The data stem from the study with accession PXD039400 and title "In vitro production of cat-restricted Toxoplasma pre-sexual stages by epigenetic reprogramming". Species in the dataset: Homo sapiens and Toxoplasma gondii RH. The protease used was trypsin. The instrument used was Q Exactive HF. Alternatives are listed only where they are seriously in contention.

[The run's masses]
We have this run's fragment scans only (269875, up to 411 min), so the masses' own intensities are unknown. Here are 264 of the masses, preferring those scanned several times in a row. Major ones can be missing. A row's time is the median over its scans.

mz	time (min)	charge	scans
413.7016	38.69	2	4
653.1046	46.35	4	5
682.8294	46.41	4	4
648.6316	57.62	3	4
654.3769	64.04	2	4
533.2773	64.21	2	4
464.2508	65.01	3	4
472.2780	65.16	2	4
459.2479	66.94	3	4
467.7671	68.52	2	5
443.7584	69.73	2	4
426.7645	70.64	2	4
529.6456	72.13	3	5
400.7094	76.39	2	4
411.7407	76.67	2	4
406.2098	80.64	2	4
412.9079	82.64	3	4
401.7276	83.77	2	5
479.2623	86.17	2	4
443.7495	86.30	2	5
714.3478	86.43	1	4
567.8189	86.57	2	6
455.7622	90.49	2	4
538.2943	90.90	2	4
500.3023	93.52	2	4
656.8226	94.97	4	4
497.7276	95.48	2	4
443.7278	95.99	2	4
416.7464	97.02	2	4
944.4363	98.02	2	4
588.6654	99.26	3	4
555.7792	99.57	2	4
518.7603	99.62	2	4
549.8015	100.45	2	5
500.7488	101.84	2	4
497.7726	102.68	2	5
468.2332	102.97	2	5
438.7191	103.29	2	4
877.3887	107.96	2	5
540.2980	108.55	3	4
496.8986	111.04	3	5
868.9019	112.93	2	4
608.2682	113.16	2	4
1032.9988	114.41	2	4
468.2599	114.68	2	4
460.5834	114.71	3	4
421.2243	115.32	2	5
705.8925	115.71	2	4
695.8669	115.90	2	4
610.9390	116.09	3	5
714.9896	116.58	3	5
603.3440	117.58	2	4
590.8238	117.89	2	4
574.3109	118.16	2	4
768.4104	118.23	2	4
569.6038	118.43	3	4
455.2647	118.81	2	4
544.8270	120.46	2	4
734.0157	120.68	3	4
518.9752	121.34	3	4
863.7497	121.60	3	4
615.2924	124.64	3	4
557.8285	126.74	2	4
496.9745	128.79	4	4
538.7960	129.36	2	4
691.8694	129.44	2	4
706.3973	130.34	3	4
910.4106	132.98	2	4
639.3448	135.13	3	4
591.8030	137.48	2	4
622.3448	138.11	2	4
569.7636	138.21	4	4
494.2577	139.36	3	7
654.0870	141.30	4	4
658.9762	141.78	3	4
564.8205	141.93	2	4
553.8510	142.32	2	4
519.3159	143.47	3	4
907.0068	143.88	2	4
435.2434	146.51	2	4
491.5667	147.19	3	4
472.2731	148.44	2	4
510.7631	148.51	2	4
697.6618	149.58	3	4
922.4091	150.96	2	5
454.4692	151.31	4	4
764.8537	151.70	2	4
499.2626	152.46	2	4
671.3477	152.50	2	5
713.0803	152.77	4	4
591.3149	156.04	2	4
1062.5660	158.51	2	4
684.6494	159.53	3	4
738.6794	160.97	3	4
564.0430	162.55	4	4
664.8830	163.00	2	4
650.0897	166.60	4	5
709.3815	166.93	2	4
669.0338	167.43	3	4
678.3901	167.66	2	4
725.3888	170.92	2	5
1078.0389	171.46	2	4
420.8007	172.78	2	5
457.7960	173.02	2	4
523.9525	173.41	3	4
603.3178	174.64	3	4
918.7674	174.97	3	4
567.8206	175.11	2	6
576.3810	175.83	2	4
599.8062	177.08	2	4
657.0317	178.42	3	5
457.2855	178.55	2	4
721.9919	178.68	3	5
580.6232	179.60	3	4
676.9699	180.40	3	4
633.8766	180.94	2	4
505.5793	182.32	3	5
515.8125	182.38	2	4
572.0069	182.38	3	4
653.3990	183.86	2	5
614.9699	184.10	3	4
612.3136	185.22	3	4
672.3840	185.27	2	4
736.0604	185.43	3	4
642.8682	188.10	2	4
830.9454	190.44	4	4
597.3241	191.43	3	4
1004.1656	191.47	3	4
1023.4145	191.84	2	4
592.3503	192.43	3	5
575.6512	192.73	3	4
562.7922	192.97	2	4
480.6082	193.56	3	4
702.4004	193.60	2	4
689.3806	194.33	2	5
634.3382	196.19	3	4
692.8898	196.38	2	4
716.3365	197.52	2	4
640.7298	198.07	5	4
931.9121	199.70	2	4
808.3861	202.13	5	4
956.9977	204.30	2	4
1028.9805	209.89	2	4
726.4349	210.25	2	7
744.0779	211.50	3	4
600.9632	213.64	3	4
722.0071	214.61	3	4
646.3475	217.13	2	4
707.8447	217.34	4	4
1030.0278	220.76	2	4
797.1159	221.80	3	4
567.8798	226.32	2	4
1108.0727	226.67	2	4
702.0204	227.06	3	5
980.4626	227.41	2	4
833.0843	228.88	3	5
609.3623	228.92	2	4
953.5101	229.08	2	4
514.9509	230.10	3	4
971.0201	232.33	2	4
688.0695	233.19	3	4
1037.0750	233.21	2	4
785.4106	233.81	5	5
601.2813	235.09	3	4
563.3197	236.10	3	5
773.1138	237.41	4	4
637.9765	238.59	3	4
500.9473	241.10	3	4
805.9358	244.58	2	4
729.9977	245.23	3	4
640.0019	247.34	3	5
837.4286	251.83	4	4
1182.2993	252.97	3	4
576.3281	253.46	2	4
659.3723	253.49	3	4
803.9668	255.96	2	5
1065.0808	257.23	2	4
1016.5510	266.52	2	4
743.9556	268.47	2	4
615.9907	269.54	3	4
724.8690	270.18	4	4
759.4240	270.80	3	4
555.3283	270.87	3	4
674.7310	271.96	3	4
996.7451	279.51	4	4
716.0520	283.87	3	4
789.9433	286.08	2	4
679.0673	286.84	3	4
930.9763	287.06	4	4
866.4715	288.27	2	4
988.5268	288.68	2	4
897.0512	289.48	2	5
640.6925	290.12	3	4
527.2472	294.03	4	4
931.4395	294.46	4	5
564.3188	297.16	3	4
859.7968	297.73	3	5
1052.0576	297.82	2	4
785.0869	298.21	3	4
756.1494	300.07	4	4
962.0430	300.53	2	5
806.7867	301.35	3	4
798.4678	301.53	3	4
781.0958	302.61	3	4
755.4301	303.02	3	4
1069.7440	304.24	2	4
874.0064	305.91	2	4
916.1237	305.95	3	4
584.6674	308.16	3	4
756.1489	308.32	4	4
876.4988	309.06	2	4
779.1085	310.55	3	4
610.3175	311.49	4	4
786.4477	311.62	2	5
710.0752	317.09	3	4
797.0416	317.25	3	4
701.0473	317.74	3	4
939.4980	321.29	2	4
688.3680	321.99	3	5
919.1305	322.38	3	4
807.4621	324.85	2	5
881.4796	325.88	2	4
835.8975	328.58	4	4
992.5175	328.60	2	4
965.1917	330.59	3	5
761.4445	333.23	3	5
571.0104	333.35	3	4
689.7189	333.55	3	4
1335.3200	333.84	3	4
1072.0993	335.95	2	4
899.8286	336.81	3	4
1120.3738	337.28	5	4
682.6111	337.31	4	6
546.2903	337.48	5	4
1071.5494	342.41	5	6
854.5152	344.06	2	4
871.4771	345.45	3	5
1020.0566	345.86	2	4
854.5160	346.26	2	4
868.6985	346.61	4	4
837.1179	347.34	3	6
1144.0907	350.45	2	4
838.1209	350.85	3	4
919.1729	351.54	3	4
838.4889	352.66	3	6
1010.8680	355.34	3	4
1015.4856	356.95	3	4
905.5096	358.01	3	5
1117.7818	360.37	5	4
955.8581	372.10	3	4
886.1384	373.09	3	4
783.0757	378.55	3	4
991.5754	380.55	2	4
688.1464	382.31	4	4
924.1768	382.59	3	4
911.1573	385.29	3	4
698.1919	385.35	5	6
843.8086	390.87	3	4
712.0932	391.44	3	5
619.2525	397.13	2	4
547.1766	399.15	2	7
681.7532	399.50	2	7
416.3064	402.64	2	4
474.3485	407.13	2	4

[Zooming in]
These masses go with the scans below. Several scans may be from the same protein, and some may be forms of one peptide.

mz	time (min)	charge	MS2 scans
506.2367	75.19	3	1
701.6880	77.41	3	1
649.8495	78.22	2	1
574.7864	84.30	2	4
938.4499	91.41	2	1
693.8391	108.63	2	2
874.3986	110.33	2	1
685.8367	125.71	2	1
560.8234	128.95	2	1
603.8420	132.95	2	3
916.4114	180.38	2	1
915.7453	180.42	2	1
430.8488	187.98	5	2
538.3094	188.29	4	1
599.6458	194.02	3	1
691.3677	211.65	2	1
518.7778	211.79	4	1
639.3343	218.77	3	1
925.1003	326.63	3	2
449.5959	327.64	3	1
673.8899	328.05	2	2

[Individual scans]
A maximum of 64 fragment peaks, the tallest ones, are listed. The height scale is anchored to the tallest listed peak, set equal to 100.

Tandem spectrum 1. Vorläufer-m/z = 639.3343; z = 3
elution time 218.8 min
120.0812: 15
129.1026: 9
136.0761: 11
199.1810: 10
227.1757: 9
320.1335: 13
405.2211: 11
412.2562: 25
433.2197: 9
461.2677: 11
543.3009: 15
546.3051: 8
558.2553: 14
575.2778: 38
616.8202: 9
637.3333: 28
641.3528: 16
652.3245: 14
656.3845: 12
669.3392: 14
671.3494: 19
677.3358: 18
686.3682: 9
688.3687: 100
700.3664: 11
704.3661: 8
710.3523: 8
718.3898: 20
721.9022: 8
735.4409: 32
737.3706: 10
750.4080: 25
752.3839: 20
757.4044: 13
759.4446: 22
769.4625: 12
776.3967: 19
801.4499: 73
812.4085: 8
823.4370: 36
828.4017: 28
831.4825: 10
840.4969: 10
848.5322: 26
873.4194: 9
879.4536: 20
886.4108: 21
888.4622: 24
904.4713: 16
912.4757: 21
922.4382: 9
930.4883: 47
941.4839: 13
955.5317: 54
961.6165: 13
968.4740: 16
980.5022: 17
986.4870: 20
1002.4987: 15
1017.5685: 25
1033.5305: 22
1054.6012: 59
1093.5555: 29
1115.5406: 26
Fragment assignments: 575.2778 (y5+), 688.3687 (y6+), 801.4499 (y7+), 930.4883 (y8+), 1093.5555 (y9+), 405.2211 (b3+), 752.3839 (b6+), 823.4370 (b7+), 986.4870 (b8+), 1115.5406 (b9+), 671.3494 (b11++), 129.1026 (y1-H2O+), 558.2553 (y5-NH3+), 912.4757 (y8-H2O+), 968.4740 (b8-H2O+), 776.3967 (b13-H2O++), 812.4085 (b14-NH3++), 120.0812 (immonium F), 136.0761 (immonium Y)
Best match: FKEISFAYEILNNAEK
Confidence in the match: high
Source protein: Putative DnaJ protein (TGRH88_071680, A0A7J6K2C6, Toxoplasma gondii)
Likely interfering peptide: KISELDAFLKEPALNEANLSNLK (4+, m/z 640.11): 686.3682 (b6+), 757.4044 (b7+), 904.4713 (b8+), 1017.5685 (b9+)

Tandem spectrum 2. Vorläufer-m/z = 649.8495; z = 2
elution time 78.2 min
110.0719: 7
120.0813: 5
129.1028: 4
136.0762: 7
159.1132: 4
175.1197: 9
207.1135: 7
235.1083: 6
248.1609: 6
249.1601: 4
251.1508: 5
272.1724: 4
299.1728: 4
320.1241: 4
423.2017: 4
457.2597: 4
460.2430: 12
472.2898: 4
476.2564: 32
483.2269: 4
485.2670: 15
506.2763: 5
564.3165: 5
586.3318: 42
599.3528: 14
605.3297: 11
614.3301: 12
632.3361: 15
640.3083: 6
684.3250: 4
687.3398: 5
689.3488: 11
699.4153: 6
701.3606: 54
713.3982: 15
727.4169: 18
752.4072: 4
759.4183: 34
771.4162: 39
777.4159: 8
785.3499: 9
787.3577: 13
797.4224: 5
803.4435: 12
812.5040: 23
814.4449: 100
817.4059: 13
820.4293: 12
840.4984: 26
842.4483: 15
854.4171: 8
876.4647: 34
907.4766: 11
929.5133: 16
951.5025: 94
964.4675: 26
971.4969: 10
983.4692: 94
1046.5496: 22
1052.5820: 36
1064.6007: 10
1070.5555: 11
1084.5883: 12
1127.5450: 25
Fragment assignments: 175.1197 (y1+), 472.2898 (y4+), 586.3318 (y5+), 701.3606 (y6+), 814.4449 (y7+), 951.5025 (y8+), 476.2564 (y8++), 235.1083 (b2+), 797.4224 (y7-NH3+), 207.1135 (a2+), 110.0719 (immonium H), 120.0813 (immonium F)
Best match: SFIHLDNTPVR
Confidence in the match: very high
Source protein: Putative DnaJ protein (TGRH88_071680, A0A7J6K2C6, Toxoplasma gondii)

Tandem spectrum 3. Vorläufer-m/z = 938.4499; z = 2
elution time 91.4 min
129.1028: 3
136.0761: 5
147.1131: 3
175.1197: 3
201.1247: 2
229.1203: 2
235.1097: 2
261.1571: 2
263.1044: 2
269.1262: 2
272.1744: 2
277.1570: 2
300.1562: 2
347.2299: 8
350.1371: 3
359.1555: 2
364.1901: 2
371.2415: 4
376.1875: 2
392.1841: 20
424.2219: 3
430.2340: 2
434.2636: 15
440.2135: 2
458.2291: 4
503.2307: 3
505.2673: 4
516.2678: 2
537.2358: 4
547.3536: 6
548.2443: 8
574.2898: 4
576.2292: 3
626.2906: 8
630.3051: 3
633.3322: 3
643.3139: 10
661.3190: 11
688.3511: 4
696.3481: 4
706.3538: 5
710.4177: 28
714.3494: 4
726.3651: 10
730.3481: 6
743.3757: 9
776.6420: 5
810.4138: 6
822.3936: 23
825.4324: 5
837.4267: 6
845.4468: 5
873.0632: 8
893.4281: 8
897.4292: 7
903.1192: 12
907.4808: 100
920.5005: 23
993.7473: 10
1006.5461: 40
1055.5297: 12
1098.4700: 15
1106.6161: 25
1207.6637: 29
Fragment assignments: 147.1131 (y1+), 261.1571 (y2+), 424.2219 (y3+), 1055.5297 (y9+), 359.1555 (b3+), 458.2291 (b4+), 706.3538 (b6+), 129.1028 (y1-H2O+), 440.2135 (b4-H2O+), 430.2340 (a4+), 136.0761 (immonium Y)
Best match: KDDVTFDGQTMTLYNK
Confidence in the match: high
Source protein: Putative DnaJ protein (TGRH88_071680, A0A7J6K2C6, Toxoplasma gondii)

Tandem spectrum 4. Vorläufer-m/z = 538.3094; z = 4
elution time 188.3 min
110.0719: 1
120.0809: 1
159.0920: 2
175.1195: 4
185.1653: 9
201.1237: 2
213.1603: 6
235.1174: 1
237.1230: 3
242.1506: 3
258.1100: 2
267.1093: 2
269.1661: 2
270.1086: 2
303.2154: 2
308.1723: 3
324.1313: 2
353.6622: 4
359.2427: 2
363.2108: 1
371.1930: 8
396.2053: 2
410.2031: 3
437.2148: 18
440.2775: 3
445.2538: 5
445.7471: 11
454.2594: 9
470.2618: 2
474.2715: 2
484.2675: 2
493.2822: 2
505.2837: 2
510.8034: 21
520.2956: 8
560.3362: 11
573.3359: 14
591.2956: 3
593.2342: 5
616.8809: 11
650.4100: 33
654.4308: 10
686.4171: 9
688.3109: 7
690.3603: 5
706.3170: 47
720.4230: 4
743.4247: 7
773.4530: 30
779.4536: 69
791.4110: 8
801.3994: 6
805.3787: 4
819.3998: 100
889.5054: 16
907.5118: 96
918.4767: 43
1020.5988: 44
Fragment assignments: 175.1195 (y1+), 303.2154 (y2+), 440.2775 (y3+), 269.1661 (y4++), 650.4100 (y5+), 779.4536 (y6+), 907.5118 (y7+), 454.2594 (y7++), 1020.5988 (y8+), 510.8034 (y8++), 560.3362 (y9++), 616.8809 (y10++), 308.1723 (b3+), 437.2148 (b4+), 591.2956 (b6+), 706.3170 (b7+), 353.6622 (b7++), 819.3998 (b8+), 410.2031 (b8++), 918.4767 (b9+), 520.2956 (y4-NH3+), 889.5054 (y7-H2O+), 445.2538 (y7-H2O++), 445.7471 (y7-NH3++), 688.3109 (b7-H2O+), 791.4110 (a8+), 185.1653 (internal LV-CO), 213.1603 (internal LV), 235.1174 (internal PH), 242.1506 (internal IQ), 258.1100 (internal QE), 267.1093 (internal HE), 270.1086 (internal PGD), 324.1313 (internal GHE), 371.1930 (internal IQE), 470.2618 (internal VIQE), 110.0719 (immonium H)
Best match: LGHEPGDLVLVIQELPHKR
Confidence in the match: very high
Source protein: Putative DnaJ protein (TGRH88_071680, A0A7J6K2C6, Toxoplasma gondii)

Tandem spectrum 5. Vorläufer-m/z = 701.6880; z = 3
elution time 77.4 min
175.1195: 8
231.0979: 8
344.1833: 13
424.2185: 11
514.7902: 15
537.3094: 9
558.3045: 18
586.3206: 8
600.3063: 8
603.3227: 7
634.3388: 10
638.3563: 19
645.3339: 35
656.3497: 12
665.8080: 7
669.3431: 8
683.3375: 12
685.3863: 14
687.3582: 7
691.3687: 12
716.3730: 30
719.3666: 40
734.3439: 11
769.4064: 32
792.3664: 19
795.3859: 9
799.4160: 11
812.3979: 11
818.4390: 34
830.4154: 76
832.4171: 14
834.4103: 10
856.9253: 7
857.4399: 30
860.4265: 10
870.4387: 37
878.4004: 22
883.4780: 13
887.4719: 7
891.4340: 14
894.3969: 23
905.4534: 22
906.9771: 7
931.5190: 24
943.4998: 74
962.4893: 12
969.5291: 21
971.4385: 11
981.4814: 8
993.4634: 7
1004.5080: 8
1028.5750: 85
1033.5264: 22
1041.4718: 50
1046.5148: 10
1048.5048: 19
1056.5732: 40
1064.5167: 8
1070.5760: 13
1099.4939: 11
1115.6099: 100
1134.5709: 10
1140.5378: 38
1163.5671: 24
Compared with scan 3, the neutral mass is about 227.16 Da heavier. Recurring here: scan 3's y3+. Moved by the same mass: scan 3's b3+ to 586.3206 (b5+ here), b4+ to 685.3863 (b6+ here).
Fragment assignments: 424.2185 (y3+), 537.3094 (y4+), 638.3563 (y5+), 769.4064 (y6+), 870.4387 (y7+), 586.3206 (b5+), 685.3863 (b6+), 981.4814 (y8-NH3+)
Best match: VKKDDVTFDGQTMTLYNK
Confidence in the match: high
Source protein: Putative DnaJ protein (TGRH88_071680, A0A7J6K2C6, Toxoplasma gondii)
Likely interfering peptide: TELLLNASGAPTGR (2+, m/z 700.38): 175.1195 (y1+), 231.0979 (b2+), 344.1833 (b3+), 558.3045 (y6+), 645.3339 (y7+), 716.3730 (y8+), 830.4154 (y9+), 943.4998 (y10+)

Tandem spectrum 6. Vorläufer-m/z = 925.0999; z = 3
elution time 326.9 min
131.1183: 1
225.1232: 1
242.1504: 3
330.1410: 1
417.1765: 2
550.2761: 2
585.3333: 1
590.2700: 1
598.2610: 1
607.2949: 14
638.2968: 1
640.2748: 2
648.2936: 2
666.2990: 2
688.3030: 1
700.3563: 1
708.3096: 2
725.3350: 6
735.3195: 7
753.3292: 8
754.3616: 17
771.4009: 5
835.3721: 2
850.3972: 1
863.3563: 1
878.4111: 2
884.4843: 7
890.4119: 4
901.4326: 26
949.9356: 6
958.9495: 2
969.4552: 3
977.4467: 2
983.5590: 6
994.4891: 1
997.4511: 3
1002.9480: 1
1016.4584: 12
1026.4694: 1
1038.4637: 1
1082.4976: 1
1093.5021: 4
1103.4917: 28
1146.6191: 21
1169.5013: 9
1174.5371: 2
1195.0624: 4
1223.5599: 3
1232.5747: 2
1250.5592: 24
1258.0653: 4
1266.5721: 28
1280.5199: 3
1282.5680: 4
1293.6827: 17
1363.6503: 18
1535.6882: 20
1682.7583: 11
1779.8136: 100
Fragment assignments: 550.2761 (y6+), 607.2949 (y7+), 754.3616 (y8+), 901.4326 (y9+), 1016.4584 (y10+), 1103.4917 (y11+), 1250.5592 (y12+), 1363.6503 (y13+), 1535.6882 (y15+), 1682.7583 (y16+), 1779.8136 (y17+), 890.4119 (y17++), 958.9495 (y18++), 1266.5721 (y25++), 242.1504 (b2+), 590.2700 (y7-NH3+), 949.9356 (y18-H2O++), 1258.0653 (y25-NH3++), 225.1232 (b2-NH3+), 977.4467 (b10-NH3+), 330.1410 (internal QSGG), 417.1765 (internal PFGD)
Best match: LQSGGQQASHPFGDIFSDFFGGGFGGR
Confidence in the match: very high
Source protein: Putative DnaJ protein (TGRH88_071680, A0A7J6K2C6, Toxoplasma gondii)

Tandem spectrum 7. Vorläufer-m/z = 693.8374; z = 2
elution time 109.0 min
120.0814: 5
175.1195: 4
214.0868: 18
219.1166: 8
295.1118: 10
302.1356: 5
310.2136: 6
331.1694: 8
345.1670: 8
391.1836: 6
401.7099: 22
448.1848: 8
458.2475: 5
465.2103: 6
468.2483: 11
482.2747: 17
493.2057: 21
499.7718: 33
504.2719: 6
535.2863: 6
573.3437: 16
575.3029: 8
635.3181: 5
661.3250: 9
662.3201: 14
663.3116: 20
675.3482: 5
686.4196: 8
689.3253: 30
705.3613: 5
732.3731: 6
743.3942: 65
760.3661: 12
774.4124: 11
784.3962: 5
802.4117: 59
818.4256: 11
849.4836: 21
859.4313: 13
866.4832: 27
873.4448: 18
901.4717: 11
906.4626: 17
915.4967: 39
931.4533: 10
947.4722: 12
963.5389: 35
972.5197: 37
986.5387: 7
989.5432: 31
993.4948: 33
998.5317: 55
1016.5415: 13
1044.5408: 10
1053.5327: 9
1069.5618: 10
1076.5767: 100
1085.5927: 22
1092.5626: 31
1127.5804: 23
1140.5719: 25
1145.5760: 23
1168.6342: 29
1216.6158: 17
Fragment assignments: 391.1836 (y3+), 504.2719 (y4+), 575.3029 (y5+), 743.3942 (y7+), 906.4626 (y8+), 993.4948 (y9+), 1092.5626 (y10+), 295.1118 (b2+), 120.0814 (immonium F)
Best match: FM[+15.9949]VSYPAALDEK
Confidence in the match: very high
Source protein: Putative DnaJ protein (TGRH88_071680, A0A7J6K2C6, Toxoplasma gondii)

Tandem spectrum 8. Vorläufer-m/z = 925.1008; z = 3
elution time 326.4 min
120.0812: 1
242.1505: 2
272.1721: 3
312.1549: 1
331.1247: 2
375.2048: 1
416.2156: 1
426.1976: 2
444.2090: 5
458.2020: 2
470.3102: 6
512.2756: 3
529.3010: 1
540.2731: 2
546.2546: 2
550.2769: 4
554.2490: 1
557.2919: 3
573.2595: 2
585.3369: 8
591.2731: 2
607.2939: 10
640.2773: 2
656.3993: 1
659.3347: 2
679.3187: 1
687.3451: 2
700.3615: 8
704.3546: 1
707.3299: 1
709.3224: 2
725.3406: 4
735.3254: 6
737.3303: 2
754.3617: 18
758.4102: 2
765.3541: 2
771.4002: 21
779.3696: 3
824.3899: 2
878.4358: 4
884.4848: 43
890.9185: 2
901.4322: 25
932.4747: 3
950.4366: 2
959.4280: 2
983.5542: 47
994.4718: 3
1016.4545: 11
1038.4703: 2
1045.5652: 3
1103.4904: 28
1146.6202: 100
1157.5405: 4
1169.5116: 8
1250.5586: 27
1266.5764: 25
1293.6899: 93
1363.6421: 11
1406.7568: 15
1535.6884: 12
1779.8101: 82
The same precursor as scan 6. Recurring here: scan 6's y9+, y10+, y11+, y12+, y13+, y15+, y17+ and y25++.
Fragment assignments: 550.2769 (y6+), 607.2939 (y7+), 754.3617 (y8+), 901.4322 (y9+), 1016.4545 (y10+), 1103.4904 (y11+), 1250.5586 (y12+), 1363.6421 (y13+), 1535.6884 (y15+), 1779.8101 (y17+), 1266.5764 (y25++), 242.1505 (b2+), 994.4718 (b10+), 737.3303 (y8-NH3+), 312.1549 (b3-NH3+), 426.1976 (b5-NH3+), 120.0812 (immonium F)
Best match: LQSGGQQASHPFGDIFSDFFGGGFGGR
Confidence in the match: very high
Source protein: Putative DnaJ protein (TGRH88_071680, A0A7J6K2C6, Toxoplasma gondii)
Likely interfering peptide: LSENLFYVLADDVVPR (2+, m/z 925.49): 272.1721 (y2+), 444.2090 (b4+), 470.3102 (y4+), 557.2919 (b5+), 585.3369 (y5+), 700.3615 (y6+), 771.4002 (y7+), 884.4848 (y8+), 983.5542 (y9+), 1146.6202 (y10+), 1293.6899 (y11+)

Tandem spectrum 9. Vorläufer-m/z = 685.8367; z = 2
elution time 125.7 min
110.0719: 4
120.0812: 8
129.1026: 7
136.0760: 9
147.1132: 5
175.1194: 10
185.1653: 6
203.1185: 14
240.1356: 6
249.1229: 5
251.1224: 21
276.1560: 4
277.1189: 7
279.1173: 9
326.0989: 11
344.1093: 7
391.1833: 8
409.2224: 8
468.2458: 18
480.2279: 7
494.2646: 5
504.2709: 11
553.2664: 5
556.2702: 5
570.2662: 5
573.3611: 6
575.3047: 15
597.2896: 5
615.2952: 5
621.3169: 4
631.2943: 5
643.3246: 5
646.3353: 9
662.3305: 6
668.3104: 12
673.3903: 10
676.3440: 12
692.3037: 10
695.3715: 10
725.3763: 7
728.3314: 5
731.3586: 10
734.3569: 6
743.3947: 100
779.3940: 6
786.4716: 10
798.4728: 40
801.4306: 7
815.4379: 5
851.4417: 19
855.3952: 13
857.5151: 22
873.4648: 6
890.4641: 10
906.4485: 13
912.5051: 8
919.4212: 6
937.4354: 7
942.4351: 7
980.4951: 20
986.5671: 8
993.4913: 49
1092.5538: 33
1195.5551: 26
Against scan 7, the neutral mass is about 16.00 Da lighter. Shared peaks include that scan's y3+, y4+, y5+, y7+, y9+ and y10+. Shifted by that mass: scan 7's b2+ to 279.1173.
Fragment assignments: 147.1132 (y1+), 276.1560 (y2+), 391.1833 (y3+), 504.2709 (y4+), 575.3047 (y5+), 743.3947 (y7+), 993.4913 (y9+), 1092.5538 (y10+), 279.1173 (b2+), 980.4951 (b9+), 129.1026 (y1-H2O+), 251.1224 (a2+), 240.1356 (internal PAA), 468.2458 (internal PAALD), 597.2896 (internal PAALDE), 120.0812 (immonium F), 136.0760 (immonium Y)
Best match: FMVSYPAALDEK
Confidence in the match: very high
Source protein: Putative DnaJ protein (TGRH88_071680, A0A7J6K2C6, Toxoplasma gondii)

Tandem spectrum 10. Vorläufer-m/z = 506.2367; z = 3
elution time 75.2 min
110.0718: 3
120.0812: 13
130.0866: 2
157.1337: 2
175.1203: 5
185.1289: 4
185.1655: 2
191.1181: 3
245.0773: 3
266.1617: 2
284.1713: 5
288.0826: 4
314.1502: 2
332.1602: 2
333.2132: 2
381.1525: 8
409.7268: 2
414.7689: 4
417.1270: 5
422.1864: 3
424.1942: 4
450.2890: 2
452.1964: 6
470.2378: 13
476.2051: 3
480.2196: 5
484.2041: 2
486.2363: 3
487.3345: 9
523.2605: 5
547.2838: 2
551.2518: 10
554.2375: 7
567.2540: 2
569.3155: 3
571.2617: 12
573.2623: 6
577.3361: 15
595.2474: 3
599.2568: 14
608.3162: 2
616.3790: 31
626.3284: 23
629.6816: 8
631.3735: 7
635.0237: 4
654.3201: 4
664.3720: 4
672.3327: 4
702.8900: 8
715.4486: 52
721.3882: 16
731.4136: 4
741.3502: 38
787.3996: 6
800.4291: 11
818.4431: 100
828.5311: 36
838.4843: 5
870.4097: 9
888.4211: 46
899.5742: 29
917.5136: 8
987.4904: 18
Fragment assignments: 284.1713 (y2+), 470.2378 (y4+), 569.3155 (y5+), 626.3284 (y6+), 741.3502 (y7+), 888.4211 (y8+), 987.4904 (y9+), 288.0826 (b3+), 417.1270 (b4+), 130.0866 (y1-NH3+), 266.1617 (y2-H2O+), 608.3162 (y6-H2O+), 870.4097 (y8-H2O+), 110.0718 (immonium H), 120.0812 (immonium F)
Best match: DGDEIVFDGVGEHK
Confidence in the match: very high
Source protein: Putative DnaJ protein (TGRH88_071680, A0A7J6K2C6, Toxoplasma gondii)
Likely interfering peptide: FADQHVPGSPFSVK (3+, m/z 505.93): 333.2132 (y3+), 577.3361 (y5+), 599.2568 (b5+), 664.3720 (y6+), 721.3882 (y7+), 818.4431 (y8+), 917.5136 (y9+)

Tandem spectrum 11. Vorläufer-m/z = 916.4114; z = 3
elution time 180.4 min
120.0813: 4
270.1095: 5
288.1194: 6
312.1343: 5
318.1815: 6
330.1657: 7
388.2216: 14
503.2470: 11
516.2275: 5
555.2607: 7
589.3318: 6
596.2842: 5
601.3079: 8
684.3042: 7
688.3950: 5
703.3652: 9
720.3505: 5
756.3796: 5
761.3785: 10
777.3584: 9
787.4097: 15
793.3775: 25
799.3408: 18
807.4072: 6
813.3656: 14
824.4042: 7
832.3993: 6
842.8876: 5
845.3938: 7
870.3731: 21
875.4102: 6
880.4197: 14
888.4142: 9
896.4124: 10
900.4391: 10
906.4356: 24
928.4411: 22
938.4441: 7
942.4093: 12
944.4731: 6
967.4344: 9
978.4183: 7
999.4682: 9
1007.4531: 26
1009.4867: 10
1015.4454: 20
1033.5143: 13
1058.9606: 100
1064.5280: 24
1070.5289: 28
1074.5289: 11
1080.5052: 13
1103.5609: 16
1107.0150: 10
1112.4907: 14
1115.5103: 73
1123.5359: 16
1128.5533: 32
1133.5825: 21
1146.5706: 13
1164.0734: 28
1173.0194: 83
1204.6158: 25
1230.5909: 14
Fragment assignments: 555.2607 (y4+), 684.3042 (y5+), 799.3408 (y6+), 870.3731 (y7+), 1015.4454 (y16++), 1058.9606 (y17++), 1115.5103 (y18++), 1173.0194 (y19++), 288.1194 (b3+), 516.2275 (b5+), 938.4441 (b16++), 270.1095 (b3-H2O+), 845.3938 (b8-H2O+), 330.1657 (internal TLD), 120.0813 (immonium F)
Best match: GETLDISFTRPVMC[+57.0215]MHADEC[+57.0215]FTK picked at isotope +2
Confidence in the match: high
Source protein: Putative DnaJ protein (TGRH88_071680, A0A7J6K2C6, Toxoplasma gondii)

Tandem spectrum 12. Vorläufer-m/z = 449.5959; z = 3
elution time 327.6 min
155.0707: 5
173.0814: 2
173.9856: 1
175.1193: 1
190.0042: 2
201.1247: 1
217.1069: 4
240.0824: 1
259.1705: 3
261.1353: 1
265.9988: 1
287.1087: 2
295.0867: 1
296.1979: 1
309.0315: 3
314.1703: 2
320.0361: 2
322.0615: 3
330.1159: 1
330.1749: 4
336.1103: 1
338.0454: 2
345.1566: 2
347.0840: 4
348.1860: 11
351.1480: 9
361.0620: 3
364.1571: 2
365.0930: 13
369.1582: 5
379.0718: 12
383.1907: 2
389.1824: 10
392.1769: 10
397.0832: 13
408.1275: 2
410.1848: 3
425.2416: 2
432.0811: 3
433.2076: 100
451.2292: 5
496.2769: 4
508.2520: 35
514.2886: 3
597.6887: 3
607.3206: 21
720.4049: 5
Fragment assignments: 175.1193 (y1+), 451.2292 (y3+), 508.2520 (y4+), 607.3206 (y5+), 720.4049 (y6+), 201.1247 (b2+), 296.1979 (b3-H2O+), 314.1703 (internal LEA), 433.2076 (internal VGFE)
Best match: ISLLEALVGFER
Confidence in the match: very high
Source protein: Putative DnaJ protein (TGRH88_071680, A0A7J6K2C6, Toxoplasma gondii)

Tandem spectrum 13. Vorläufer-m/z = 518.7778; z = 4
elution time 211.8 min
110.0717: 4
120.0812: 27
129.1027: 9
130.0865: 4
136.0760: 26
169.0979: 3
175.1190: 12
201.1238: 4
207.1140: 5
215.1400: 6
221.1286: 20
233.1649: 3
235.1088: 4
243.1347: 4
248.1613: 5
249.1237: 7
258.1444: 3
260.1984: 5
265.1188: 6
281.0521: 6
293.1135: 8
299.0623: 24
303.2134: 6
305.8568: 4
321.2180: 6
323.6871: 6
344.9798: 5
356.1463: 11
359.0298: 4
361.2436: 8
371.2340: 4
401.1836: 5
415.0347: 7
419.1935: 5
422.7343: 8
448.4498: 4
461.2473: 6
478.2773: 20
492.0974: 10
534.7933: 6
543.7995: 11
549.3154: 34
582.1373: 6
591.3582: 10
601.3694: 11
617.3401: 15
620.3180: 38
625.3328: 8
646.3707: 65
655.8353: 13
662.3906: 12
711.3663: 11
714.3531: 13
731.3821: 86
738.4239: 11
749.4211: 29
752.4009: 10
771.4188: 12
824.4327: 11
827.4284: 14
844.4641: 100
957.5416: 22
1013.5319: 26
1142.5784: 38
Against scan 1, the neutral mass is about 156.10 Da heavier. Recurring here: scan 1's b6+. Moved by the same mass: that scan's y5+ to 731.3821 (y6+ here), y6+ to 844.4641 (y7+ here), y7+ to 957.5416 (y8+ here).
Fragment assignments: 175.1190 (y1+), 303.2134 (y2+), 617.3401 (y5+), 731.3821 (y6+), 844.4641 (y7+), 422.7343 (y7++), 957.5416 (y8+), 543.7995 (y9++), 625.3328 (y10++), 752.4009 (b6+), 714.3531 (y6-NH3+), 827.4284 (y7-NH3+), 534.7933 (y9-H2O++), 120.0812 (immonium F), 136.0760 (immonium Y)
Best match: FKEISFAYEILNNAEKR
Confidence in the match: very high
Source protein: Putative DnaJ protein (TGRH88_071680, A0A7J6K2C6, Toxoplasma gondii)

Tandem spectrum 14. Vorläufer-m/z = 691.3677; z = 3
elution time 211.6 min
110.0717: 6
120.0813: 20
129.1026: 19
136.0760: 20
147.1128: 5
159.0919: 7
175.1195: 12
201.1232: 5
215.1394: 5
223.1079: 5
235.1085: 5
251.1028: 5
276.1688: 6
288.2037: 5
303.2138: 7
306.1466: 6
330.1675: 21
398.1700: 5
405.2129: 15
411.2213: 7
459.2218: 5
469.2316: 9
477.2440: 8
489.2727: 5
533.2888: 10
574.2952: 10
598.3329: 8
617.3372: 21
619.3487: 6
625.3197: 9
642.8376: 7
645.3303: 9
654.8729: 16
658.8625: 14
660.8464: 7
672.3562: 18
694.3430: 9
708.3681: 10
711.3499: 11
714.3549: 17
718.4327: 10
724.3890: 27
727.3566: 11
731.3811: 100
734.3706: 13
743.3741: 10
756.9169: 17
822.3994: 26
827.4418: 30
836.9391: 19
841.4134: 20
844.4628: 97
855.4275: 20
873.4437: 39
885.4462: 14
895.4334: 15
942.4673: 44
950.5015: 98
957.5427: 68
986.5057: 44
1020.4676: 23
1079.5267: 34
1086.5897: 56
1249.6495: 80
The same neutral mass as scan 13, in a different charge state and at about the same time. Recurring here: scan 13's y1+, y2+, y5+, y6+, y7+, y8+ and y10++.
Fragment assignments: 175.1195 (y1+), 303.2138 (y2+), 617.3372 (y5+), 731.3811 (y6+), 844.4628 (y7+), 957.5427 (y8+), 1086.5897 (y9+), 1249.6495 (y10+), 625.3197 (y10++), 660.8464 (y11++), 734.3706 (y12++), 276.1688 (b2+), 405.2129 (b3+), 986.5057 (b8+), 885.4462 (b15++), 714.3549 (y6-NH3+), 827.4418 (y7-NH3+), 201.1232 (internal IS), 235.1085 (internal SF), 306.1466 (internal SFA), 330.1675 (internal EIS), 120.0813 (immonium F), 136.0760 (immonium Y)
Best match: FKEISFAYEILNNAEKR
Confidence in the match: very high
Source protein: Putative DnaJ protein (TGRH88_071680, A0A7J6K2C6, Toxoplasma gondii)

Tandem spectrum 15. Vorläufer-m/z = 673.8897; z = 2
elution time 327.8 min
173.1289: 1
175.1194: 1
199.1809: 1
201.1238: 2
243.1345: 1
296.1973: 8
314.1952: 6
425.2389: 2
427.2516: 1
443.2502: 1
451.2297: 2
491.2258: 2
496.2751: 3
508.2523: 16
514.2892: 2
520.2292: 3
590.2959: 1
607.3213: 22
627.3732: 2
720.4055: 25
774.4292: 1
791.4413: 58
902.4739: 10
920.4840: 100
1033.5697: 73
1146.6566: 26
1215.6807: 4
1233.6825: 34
The same neutral mass as scan 12, in a different charge state and at about the same time. Recurring here: that scan's b2+, y1+, y3+, y4+, y5+ and y6+.
Fragment assignments: 175.1194 (y1+), 451.2297 (y3+), 508.2523 (y4+), 607.3213 (y5+), 720.4055 (y6+), 791.4413 (y7+), 920.4840 (y8+), 1033.5697 (y9+), 1146.6566 (y10+), 1233.6825 (y11+), 201.1238 (b2+), 627.3732 (b6+), 491.2258 (y4-NH3+), 590.2959 (y5-NH3+), 902.4739 (y8-H2O+), 1215.6807 (y11-H2O+), 296.1973 (b3-H2O+), 173.1289 (a2+), 243.1345 (internal LE), 443.2502 (internal SLLE)
Best match: ISLLEALVGFER
Confidence in the match: very high
Source protein: Putative DnaJ protein (TGRH88_071680, A0A7J6K2C6, Toxoplasma gondii)

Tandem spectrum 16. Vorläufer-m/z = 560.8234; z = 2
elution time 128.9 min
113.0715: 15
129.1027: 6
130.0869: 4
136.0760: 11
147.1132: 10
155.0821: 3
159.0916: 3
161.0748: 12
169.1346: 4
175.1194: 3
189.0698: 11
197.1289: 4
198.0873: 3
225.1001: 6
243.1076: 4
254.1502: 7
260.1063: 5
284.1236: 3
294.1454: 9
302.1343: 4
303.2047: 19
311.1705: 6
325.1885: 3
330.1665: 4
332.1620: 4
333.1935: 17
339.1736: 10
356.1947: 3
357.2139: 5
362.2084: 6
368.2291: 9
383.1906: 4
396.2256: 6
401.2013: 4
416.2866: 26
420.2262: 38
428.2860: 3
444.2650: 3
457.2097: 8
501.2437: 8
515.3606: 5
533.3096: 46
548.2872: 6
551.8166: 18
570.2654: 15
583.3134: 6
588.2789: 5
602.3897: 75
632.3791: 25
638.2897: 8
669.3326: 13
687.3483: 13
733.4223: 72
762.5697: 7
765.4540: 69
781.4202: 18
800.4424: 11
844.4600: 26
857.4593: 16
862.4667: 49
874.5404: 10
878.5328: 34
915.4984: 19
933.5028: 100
Fragment assignments: 147.1132 (y1+), 303.2047 (y3+), 416.2866 (y4+), 515.3606 (y5+), 602.3897 (y6+), 765.4540 (y7+), 878.5328 (y8+), 243.1076 (b2+), 356.1947 (b3+), 129.1027 (y1-H2O+), 130.0869 (y1-NH3+), 225.1001 (b2-H2O+), 501.2437 (b4-H2O+), 588.2789 (b5-H2O+), 687.3483 (b6-H2O+), 800.4424 (b7-H2O+), 857.4593 (b8-H2O+), 551.8166 (parent-H2O++), 357.2139 (internal SVLG), 136.0760 (immonium Y)
Best match: QNLYSVLGVK
Confidence in the match: very high
Source protein: Putative DnaJ protein (TGRH88_071680, A0A7J6K2C6, Toxoplasma gondii)

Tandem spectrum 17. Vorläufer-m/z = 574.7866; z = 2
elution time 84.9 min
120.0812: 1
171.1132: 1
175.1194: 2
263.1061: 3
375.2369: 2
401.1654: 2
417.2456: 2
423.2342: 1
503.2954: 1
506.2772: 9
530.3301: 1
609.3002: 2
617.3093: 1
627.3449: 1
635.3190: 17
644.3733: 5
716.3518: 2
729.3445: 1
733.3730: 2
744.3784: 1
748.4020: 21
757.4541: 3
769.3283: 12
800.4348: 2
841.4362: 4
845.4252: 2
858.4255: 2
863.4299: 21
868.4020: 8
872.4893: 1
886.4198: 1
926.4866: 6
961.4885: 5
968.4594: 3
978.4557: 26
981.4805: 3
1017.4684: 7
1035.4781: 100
Fragment assignments: 175.1194 (y1+), 375.2369 (y3+), 506.2772 (y4+), 635.3190 (y5+), 748.4020 (y6+), 863.4299 (y7+), 978.4557 (y8+), 1035.4781 (y9+), 171.1132 (b2+), 401.1654 (b4+), 617.3093 (y5-H2O+), 845.4252 (y7-H2O+), 1017.4684 (y9-H2O+)
Best match: IGDDLEMSIR
Confidence in the match: very high
Source protein: Putative DnaJ protein (TGRH88_071680, A0A7J6K2C6, Toxoplasma gondii)
Likely interfering peptide: KLSHVC[+57.0215]GADLNILER (3+, m/z 575.64): 417.2456 (y3+), 530.3301 (y4+), 644.3733 (y5+), 757.4541 (y6+), 872.4893 (y7+), 968.4594 (b9+)

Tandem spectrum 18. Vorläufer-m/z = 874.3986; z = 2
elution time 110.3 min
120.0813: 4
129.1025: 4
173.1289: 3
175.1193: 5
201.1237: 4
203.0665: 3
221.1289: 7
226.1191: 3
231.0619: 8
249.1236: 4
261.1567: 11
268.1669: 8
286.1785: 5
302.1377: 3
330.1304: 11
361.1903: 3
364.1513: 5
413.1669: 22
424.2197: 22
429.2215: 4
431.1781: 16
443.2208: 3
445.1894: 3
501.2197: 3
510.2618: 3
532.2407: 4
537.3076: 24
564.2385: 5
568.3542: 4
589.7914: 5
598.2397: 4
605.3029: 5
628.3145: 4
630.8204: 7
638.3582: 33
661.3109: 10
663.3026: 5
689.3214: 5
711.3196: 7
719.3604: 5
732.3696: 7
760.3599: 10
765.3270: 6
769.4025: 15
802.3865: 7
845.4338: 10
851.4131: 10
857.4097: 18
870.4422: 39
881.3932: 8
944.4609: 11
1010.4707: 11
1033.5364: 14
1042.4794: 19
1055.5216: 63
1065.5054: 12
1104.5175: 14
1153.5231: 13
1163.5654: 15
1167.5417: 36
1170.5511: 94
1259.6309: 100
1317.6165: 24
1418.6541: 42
Relative to scan 3, the neutral mass is about 128.10 Da lighter. Recurring here: that scan's y2+, y3+ and y9+. Moved by the same mass: that scan's b4+ to 330.1304 (b3+ here).
Fragment assignments: 261.1567 (y2+), 424.2197 (y3+), 537.3076 (y4+), 638.3582 (y5+), 870.4422 (y7+), 1055.5216 (y9+), 1170.5511 (y10+), 1317.6165 (y11+), 1418.6541 (y12+), 231.0619 (b2+), 330.1304 (b3+), 431.1781 (b4+), 129.1025 (y1-H2O+), 1153.5231 (y10-NH3+), 413.1669 (b4-H2O+), 203.0665 (a2+), 302.1377 (a3+), 173.1289 (internal VT-CO), 201.1237 (internal VT), 221.1289 (internal TF-CO), 249.1236 (internal TF), 364.1513 (internal TFD), 120.0813 (immonium F)
Best match: DDVTFDGQTMTLYNK
Confidence in the match: very high
Source protein: Putative DnaJ protein (TGRH88_071680, A0A7J6K2C6, Toxoplasma gondii)

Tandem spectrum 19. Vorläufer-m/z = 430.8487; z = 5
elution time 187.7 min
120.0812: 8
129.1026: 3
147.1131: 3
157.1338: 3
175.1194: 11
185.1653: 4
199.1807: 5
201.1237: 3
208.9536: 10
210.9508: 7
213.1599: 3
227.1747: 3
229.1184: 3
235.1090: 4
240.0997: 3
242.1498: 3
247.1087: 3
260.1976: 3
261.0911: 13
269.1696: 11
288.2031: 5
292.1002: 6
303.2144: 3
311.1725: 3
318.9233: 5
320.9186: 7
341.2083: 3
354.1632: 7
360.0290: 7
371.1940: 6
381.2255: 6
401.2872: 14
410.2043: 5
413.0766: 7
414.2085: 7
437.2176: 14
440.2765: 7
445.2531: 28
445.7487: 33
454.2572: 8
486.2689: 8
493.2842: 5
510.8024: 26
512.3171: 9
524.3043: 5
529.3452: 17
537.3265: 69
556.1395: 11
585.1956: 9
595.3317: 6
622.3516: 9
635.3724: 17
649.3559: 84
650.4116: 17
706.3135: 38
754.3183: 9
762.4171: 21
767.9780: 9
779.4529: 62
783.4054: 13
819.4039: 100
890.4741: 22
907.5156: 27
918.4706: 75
The same neutral mass as scan 4, in a different charge state. Shared peaks include scan 4's y2+, y3+, y4++, y5+, y6+, y7+, y7++ and y8++.
Fragment assignments: 175.1194 (y1+), 303.2144 (y2+), 440.2765 (y3+), 537.3265 (y4+), 269.1696 (y4++), 650.4116 (y5+), 779.4529 (y6+), 907.5156 (y7+), 454.2572 (y7++), 510.8024 (y8++), 437.2176 (b4+), 706.3135 (b7+), 819.4039 (b8+), 410.2043 (b8++), 918.4706 (b9+), 622.3516 (b12++), 762.4171 (y6-NH3+), 381.2255 (y6-H2O++), 890.4741 (y7-NH3+), 445.2531 (y7-H2O++), 445.7487 (y7-NH3++), 185.1653 (internal LV-CO), 201.1237 (internal DL-CO), 213.1599 (internal LV), 229.1184 (internal DL), 242.1498 (internal IQ), 371.1940 (internal IQE)
Best match: LGHEPGDLVLVIQELPHKR
Confidence in the match: very high
Source protein: Putative DnaJ protein (TGRH88_071680, A0A7J6K2C6, Toxoplasma gondii)

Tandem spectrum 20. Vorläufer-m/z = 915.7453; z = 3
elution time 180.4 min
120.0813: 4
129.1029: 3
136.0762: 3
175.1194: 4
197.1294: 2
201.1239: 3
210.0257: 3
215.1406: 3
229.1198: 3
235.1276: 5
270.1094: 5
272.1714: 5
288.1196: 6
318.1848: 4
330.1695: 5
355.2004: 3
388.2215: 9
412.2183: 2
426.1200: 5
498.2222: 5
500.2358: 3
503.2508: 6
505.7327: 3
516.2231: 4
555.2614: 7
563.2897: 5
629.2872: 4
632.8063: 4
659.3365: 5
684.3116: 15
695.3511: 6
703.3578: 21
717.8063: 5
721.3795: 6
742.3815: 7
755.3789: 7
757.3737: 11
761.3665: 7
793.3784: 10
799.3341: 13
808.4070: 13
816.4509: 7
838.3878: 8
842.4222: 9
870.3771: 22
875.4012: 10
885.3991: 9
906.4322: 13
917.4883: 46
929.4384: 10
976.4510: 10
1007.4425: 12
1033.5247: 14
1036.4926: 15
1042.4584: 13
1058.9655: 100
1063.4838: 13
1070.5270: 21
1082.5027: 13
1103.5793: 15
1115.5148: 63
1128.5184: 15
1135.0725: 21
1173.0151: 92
Fragment assignments: 555.2614 (y4+), 684.3116 (y5+), 799.3341 (y6+), 870.3771 (y7+), 1007.4425 (y8+), 1058.9655 (y17++), 1115.5148 (y18++), 1173.0151 (y19++), 288.1196 (b3+), 516.2231 (b5+), 129.1029 (y1-H2O+), 270.1094 (b3-H2O+), 498.2222 (b5-H2O+), 929.4384 (b16-H2O++), 197.1294 (internal PV), 201.1239 (internal IS), 215.1406 (internal TL), 229.1198 (internal LD), 330.1695 (internal TLD), 120.0813 (immonium F)
Best match: GETLDISFTRPVMC[+57.0215]MHADEC[+57.0215]FTK
Confidence in the match: high
Source protein: Putative DnaJ protein (TGRH88_071680, A0A7J6K2C6, Toxoplasma gondii)

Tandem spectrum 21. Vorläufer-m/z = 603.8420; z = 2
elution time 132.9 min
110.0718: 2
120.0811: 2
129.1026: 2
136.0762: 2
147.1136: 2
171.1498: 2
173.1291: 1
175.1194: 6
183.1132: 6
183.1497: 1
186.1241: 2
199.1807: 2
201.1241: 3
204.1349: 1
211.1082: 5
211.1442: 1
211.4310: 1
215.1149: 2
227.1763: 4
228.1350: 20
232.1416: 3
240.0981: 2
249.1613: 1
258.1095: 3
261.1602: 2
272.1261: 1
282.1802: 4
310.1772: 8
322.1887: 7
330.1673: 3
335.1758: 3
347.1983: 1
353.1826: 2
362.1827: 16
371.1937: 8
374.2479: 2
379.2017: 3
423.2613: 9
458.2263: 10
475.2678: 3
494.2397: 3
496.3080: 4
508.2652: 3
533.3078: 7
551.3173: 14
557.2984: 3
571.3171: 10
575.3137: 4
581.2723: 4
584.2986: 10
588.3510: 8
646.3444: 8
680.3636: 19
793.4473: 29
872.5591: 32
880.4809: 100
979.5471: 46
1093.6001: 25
Fragment assignments: 147.1136 (y1+), 310.1772 (y2+), 423.2613 (y3+), 551.3173 (y4+), 680.3636 (y5+), 793.4473 (y6+), 880.4809 (y7+), 979.5471 (y8+), 1093.6001 (y9+), 228.1350 (b2+), 129.1026 (y1-H2O+), 533.3078 (y4-H2O+), 211.1082 (b2-NH3+), 173.1291 (internal SL-CO), 183.1132 (internal SL-H2O), 201.1241 (internal SL), 240.0981 (internal EQ-H2O), 258.1095 (internal EQ), 330.1673 (internal SLE), 353.1826 (internal LEQ-H2O), 371.1937 (internal LEQ), 458.2263 (internal SLEQ), 136.0762 (immonium Y)
Best match: LNVSLEQLYK
Confidence in the match: very high
Source protein: Putative DnaJ protein (TGRH88_071680, A0A7J6K2C6, Toxoplasma gondii)

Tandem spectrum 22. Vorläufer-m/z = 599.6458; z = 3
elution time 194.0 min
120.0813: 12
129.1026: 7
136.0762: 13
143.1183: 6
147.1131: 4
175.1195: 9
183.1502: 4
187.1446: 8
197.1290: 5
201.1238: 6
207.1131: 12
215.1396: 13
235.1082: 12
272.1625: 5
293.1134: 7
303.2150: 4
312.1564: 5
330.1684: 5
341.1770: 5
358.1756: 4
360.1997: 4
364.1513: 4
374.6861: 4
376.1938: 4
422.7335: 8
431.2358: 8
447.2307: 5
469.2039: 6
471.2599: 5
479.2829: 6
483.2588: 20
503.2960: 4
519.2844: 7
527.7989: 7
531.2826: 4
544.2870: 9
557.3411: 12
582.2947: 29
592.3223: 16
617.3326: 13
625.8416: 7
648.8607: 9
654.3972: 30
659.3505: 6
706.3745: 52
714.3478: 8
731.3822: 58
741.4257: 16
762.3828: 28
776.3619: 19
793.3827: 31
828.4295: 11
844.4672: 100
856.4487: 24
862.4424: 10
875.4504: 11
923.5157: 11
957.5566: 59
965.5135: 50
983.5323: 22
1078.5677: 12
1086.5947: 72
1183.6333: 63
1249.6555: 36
Against scan 14, the neutral mass is about 275.17 Da lighter. The peaks in common include that scan's y1+, y2+, y5+, y6+, y7+, y8+, y9+ and y10+.
Fragment assignments: 175.1195 (y1+), 303.2150 (y2+), 503.2960 (y4+), 617.3326 (y5+), 731.3822 (y6+), 844.4672 (y7+), 422.7335 (y7++), 957.5566 (y8+), 479.2829 (y8++), 1086.5947 (y9+), 1249.6555 (y10+), 330.1684 (b3+), 714.3478 (y6-NH3+), 312.1564 (b3-H2O+), 215.1396 (a2+), 364.1513 (internal AYE), 519.2844 (internal YEIL), 120.0813 (immonium F), 136.0762 (immonium Y)
Best match: EISFAYEILNNAEKR
Confidence in the match: very high
Source protein: Putative DnaJ protein (TGRH88_071680, A0A7J6K2C6, Toxoplasma gondii)

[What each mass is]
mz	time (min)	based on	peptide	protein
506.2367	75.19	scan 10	DGDEIVFDGVGEHK	Putative DnaJ protein (A0A7J6K2C6)
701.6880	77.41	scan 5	VKKDDVTFDGQTMTLYNK	Putative DnaJ protein (A0A7J6K2C6)
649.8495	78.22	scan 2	SFIHLDNTPVR	Putative DnaJ protein (A0A7J6K2C6)
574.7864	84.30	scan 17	IGDDLEMSIR	Putative DnaJ protein (A0A7J6K2C6)
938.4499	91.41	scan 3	KDDVTFDGQTMTLYNK	Putative DnaJ protein (A0A7J6K2C6)
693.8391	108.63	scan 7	FM[+15.9949]VSYPAALDEK	Putative DnaJ protein (A0A7J6K2C6)
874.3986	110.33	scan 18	DDVTFDGQTMTLYNK	Putative DnaJ protein (A0A7J6K2C6)
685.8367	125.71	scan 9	FMVSYPAALDEK	Putative DnaJ protein (A0A7J6K2C6)
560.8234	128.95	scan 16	QNLYSVLGVK	Putative DnaJ protein (A0A7J6K2C6)
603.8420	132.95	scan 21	LNVSLEQLYK	Putative DnaJ protein (A0A7J6K2C6)
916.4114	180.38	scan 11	GETLDISFTRPVMC[+57.0215]MHADEC[+57.0215]FTK picked at isotope +2	Putative DnaJ protein (A0A7J6K2C6)
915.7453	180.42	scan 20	GETLDISFTRPVMC[+57.0215]MHADEC[+57.0215]FTK	Putative DnaJ protein (A0A7J6K2C6)
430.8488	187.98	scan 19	LGHEPGDLVLVIQELPHKR	Putative DnaJ protein (A0A7J6K2C6)
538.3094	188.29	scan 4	LGHEPGDLVLVIQELPHKR	Putative DnaJ protein (A0A7J6K2C6)
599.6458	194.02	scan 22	EISFAYEILNNAEKR	Putative DnaJ protein (A0A7J6K2C6)
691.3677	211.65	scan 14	FKEISFAYEILNNAEKR	Putative DnaJ protein (A0A7J6K2C6)
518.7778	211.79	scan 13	FKEISFAYEILNNAEKR	Putative DnaJ protein (A0A7J6K2C6)
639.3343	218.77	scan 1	FKEISFAYEILNNAEK	Putative DnaJ protein (A0A7J6K2C6)
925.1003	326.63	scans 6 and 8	LQSGGQQASHPFGDIFSDFFGGGFGGR	Putative DnaJ protein (A0A7J6K2C6)
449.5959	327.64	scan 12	ISLLEALVGFER	Putative DnaJ protein (A0A7J6K2C6)
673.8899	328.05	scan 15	ISLLEALVGFER	Putative DnaJ protein (A0A7J6K2C6)

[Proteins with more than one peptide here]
- Scans 1, 2, 3, 4, 5, 6, 7, 8, 9, 10, 11, 12, 13, 14, 15, 16, 17, 18, 19, 20, 21 and 22: 16 peptides of Putative DnaJ protein (TGRH88_071680, A0A7J6K2C6, Toxoplasma gondii). These scans cover residues 49-58, 91-107, 121-147, 161-193, 260-292, 296-346 and 364-375 of its 397 residues.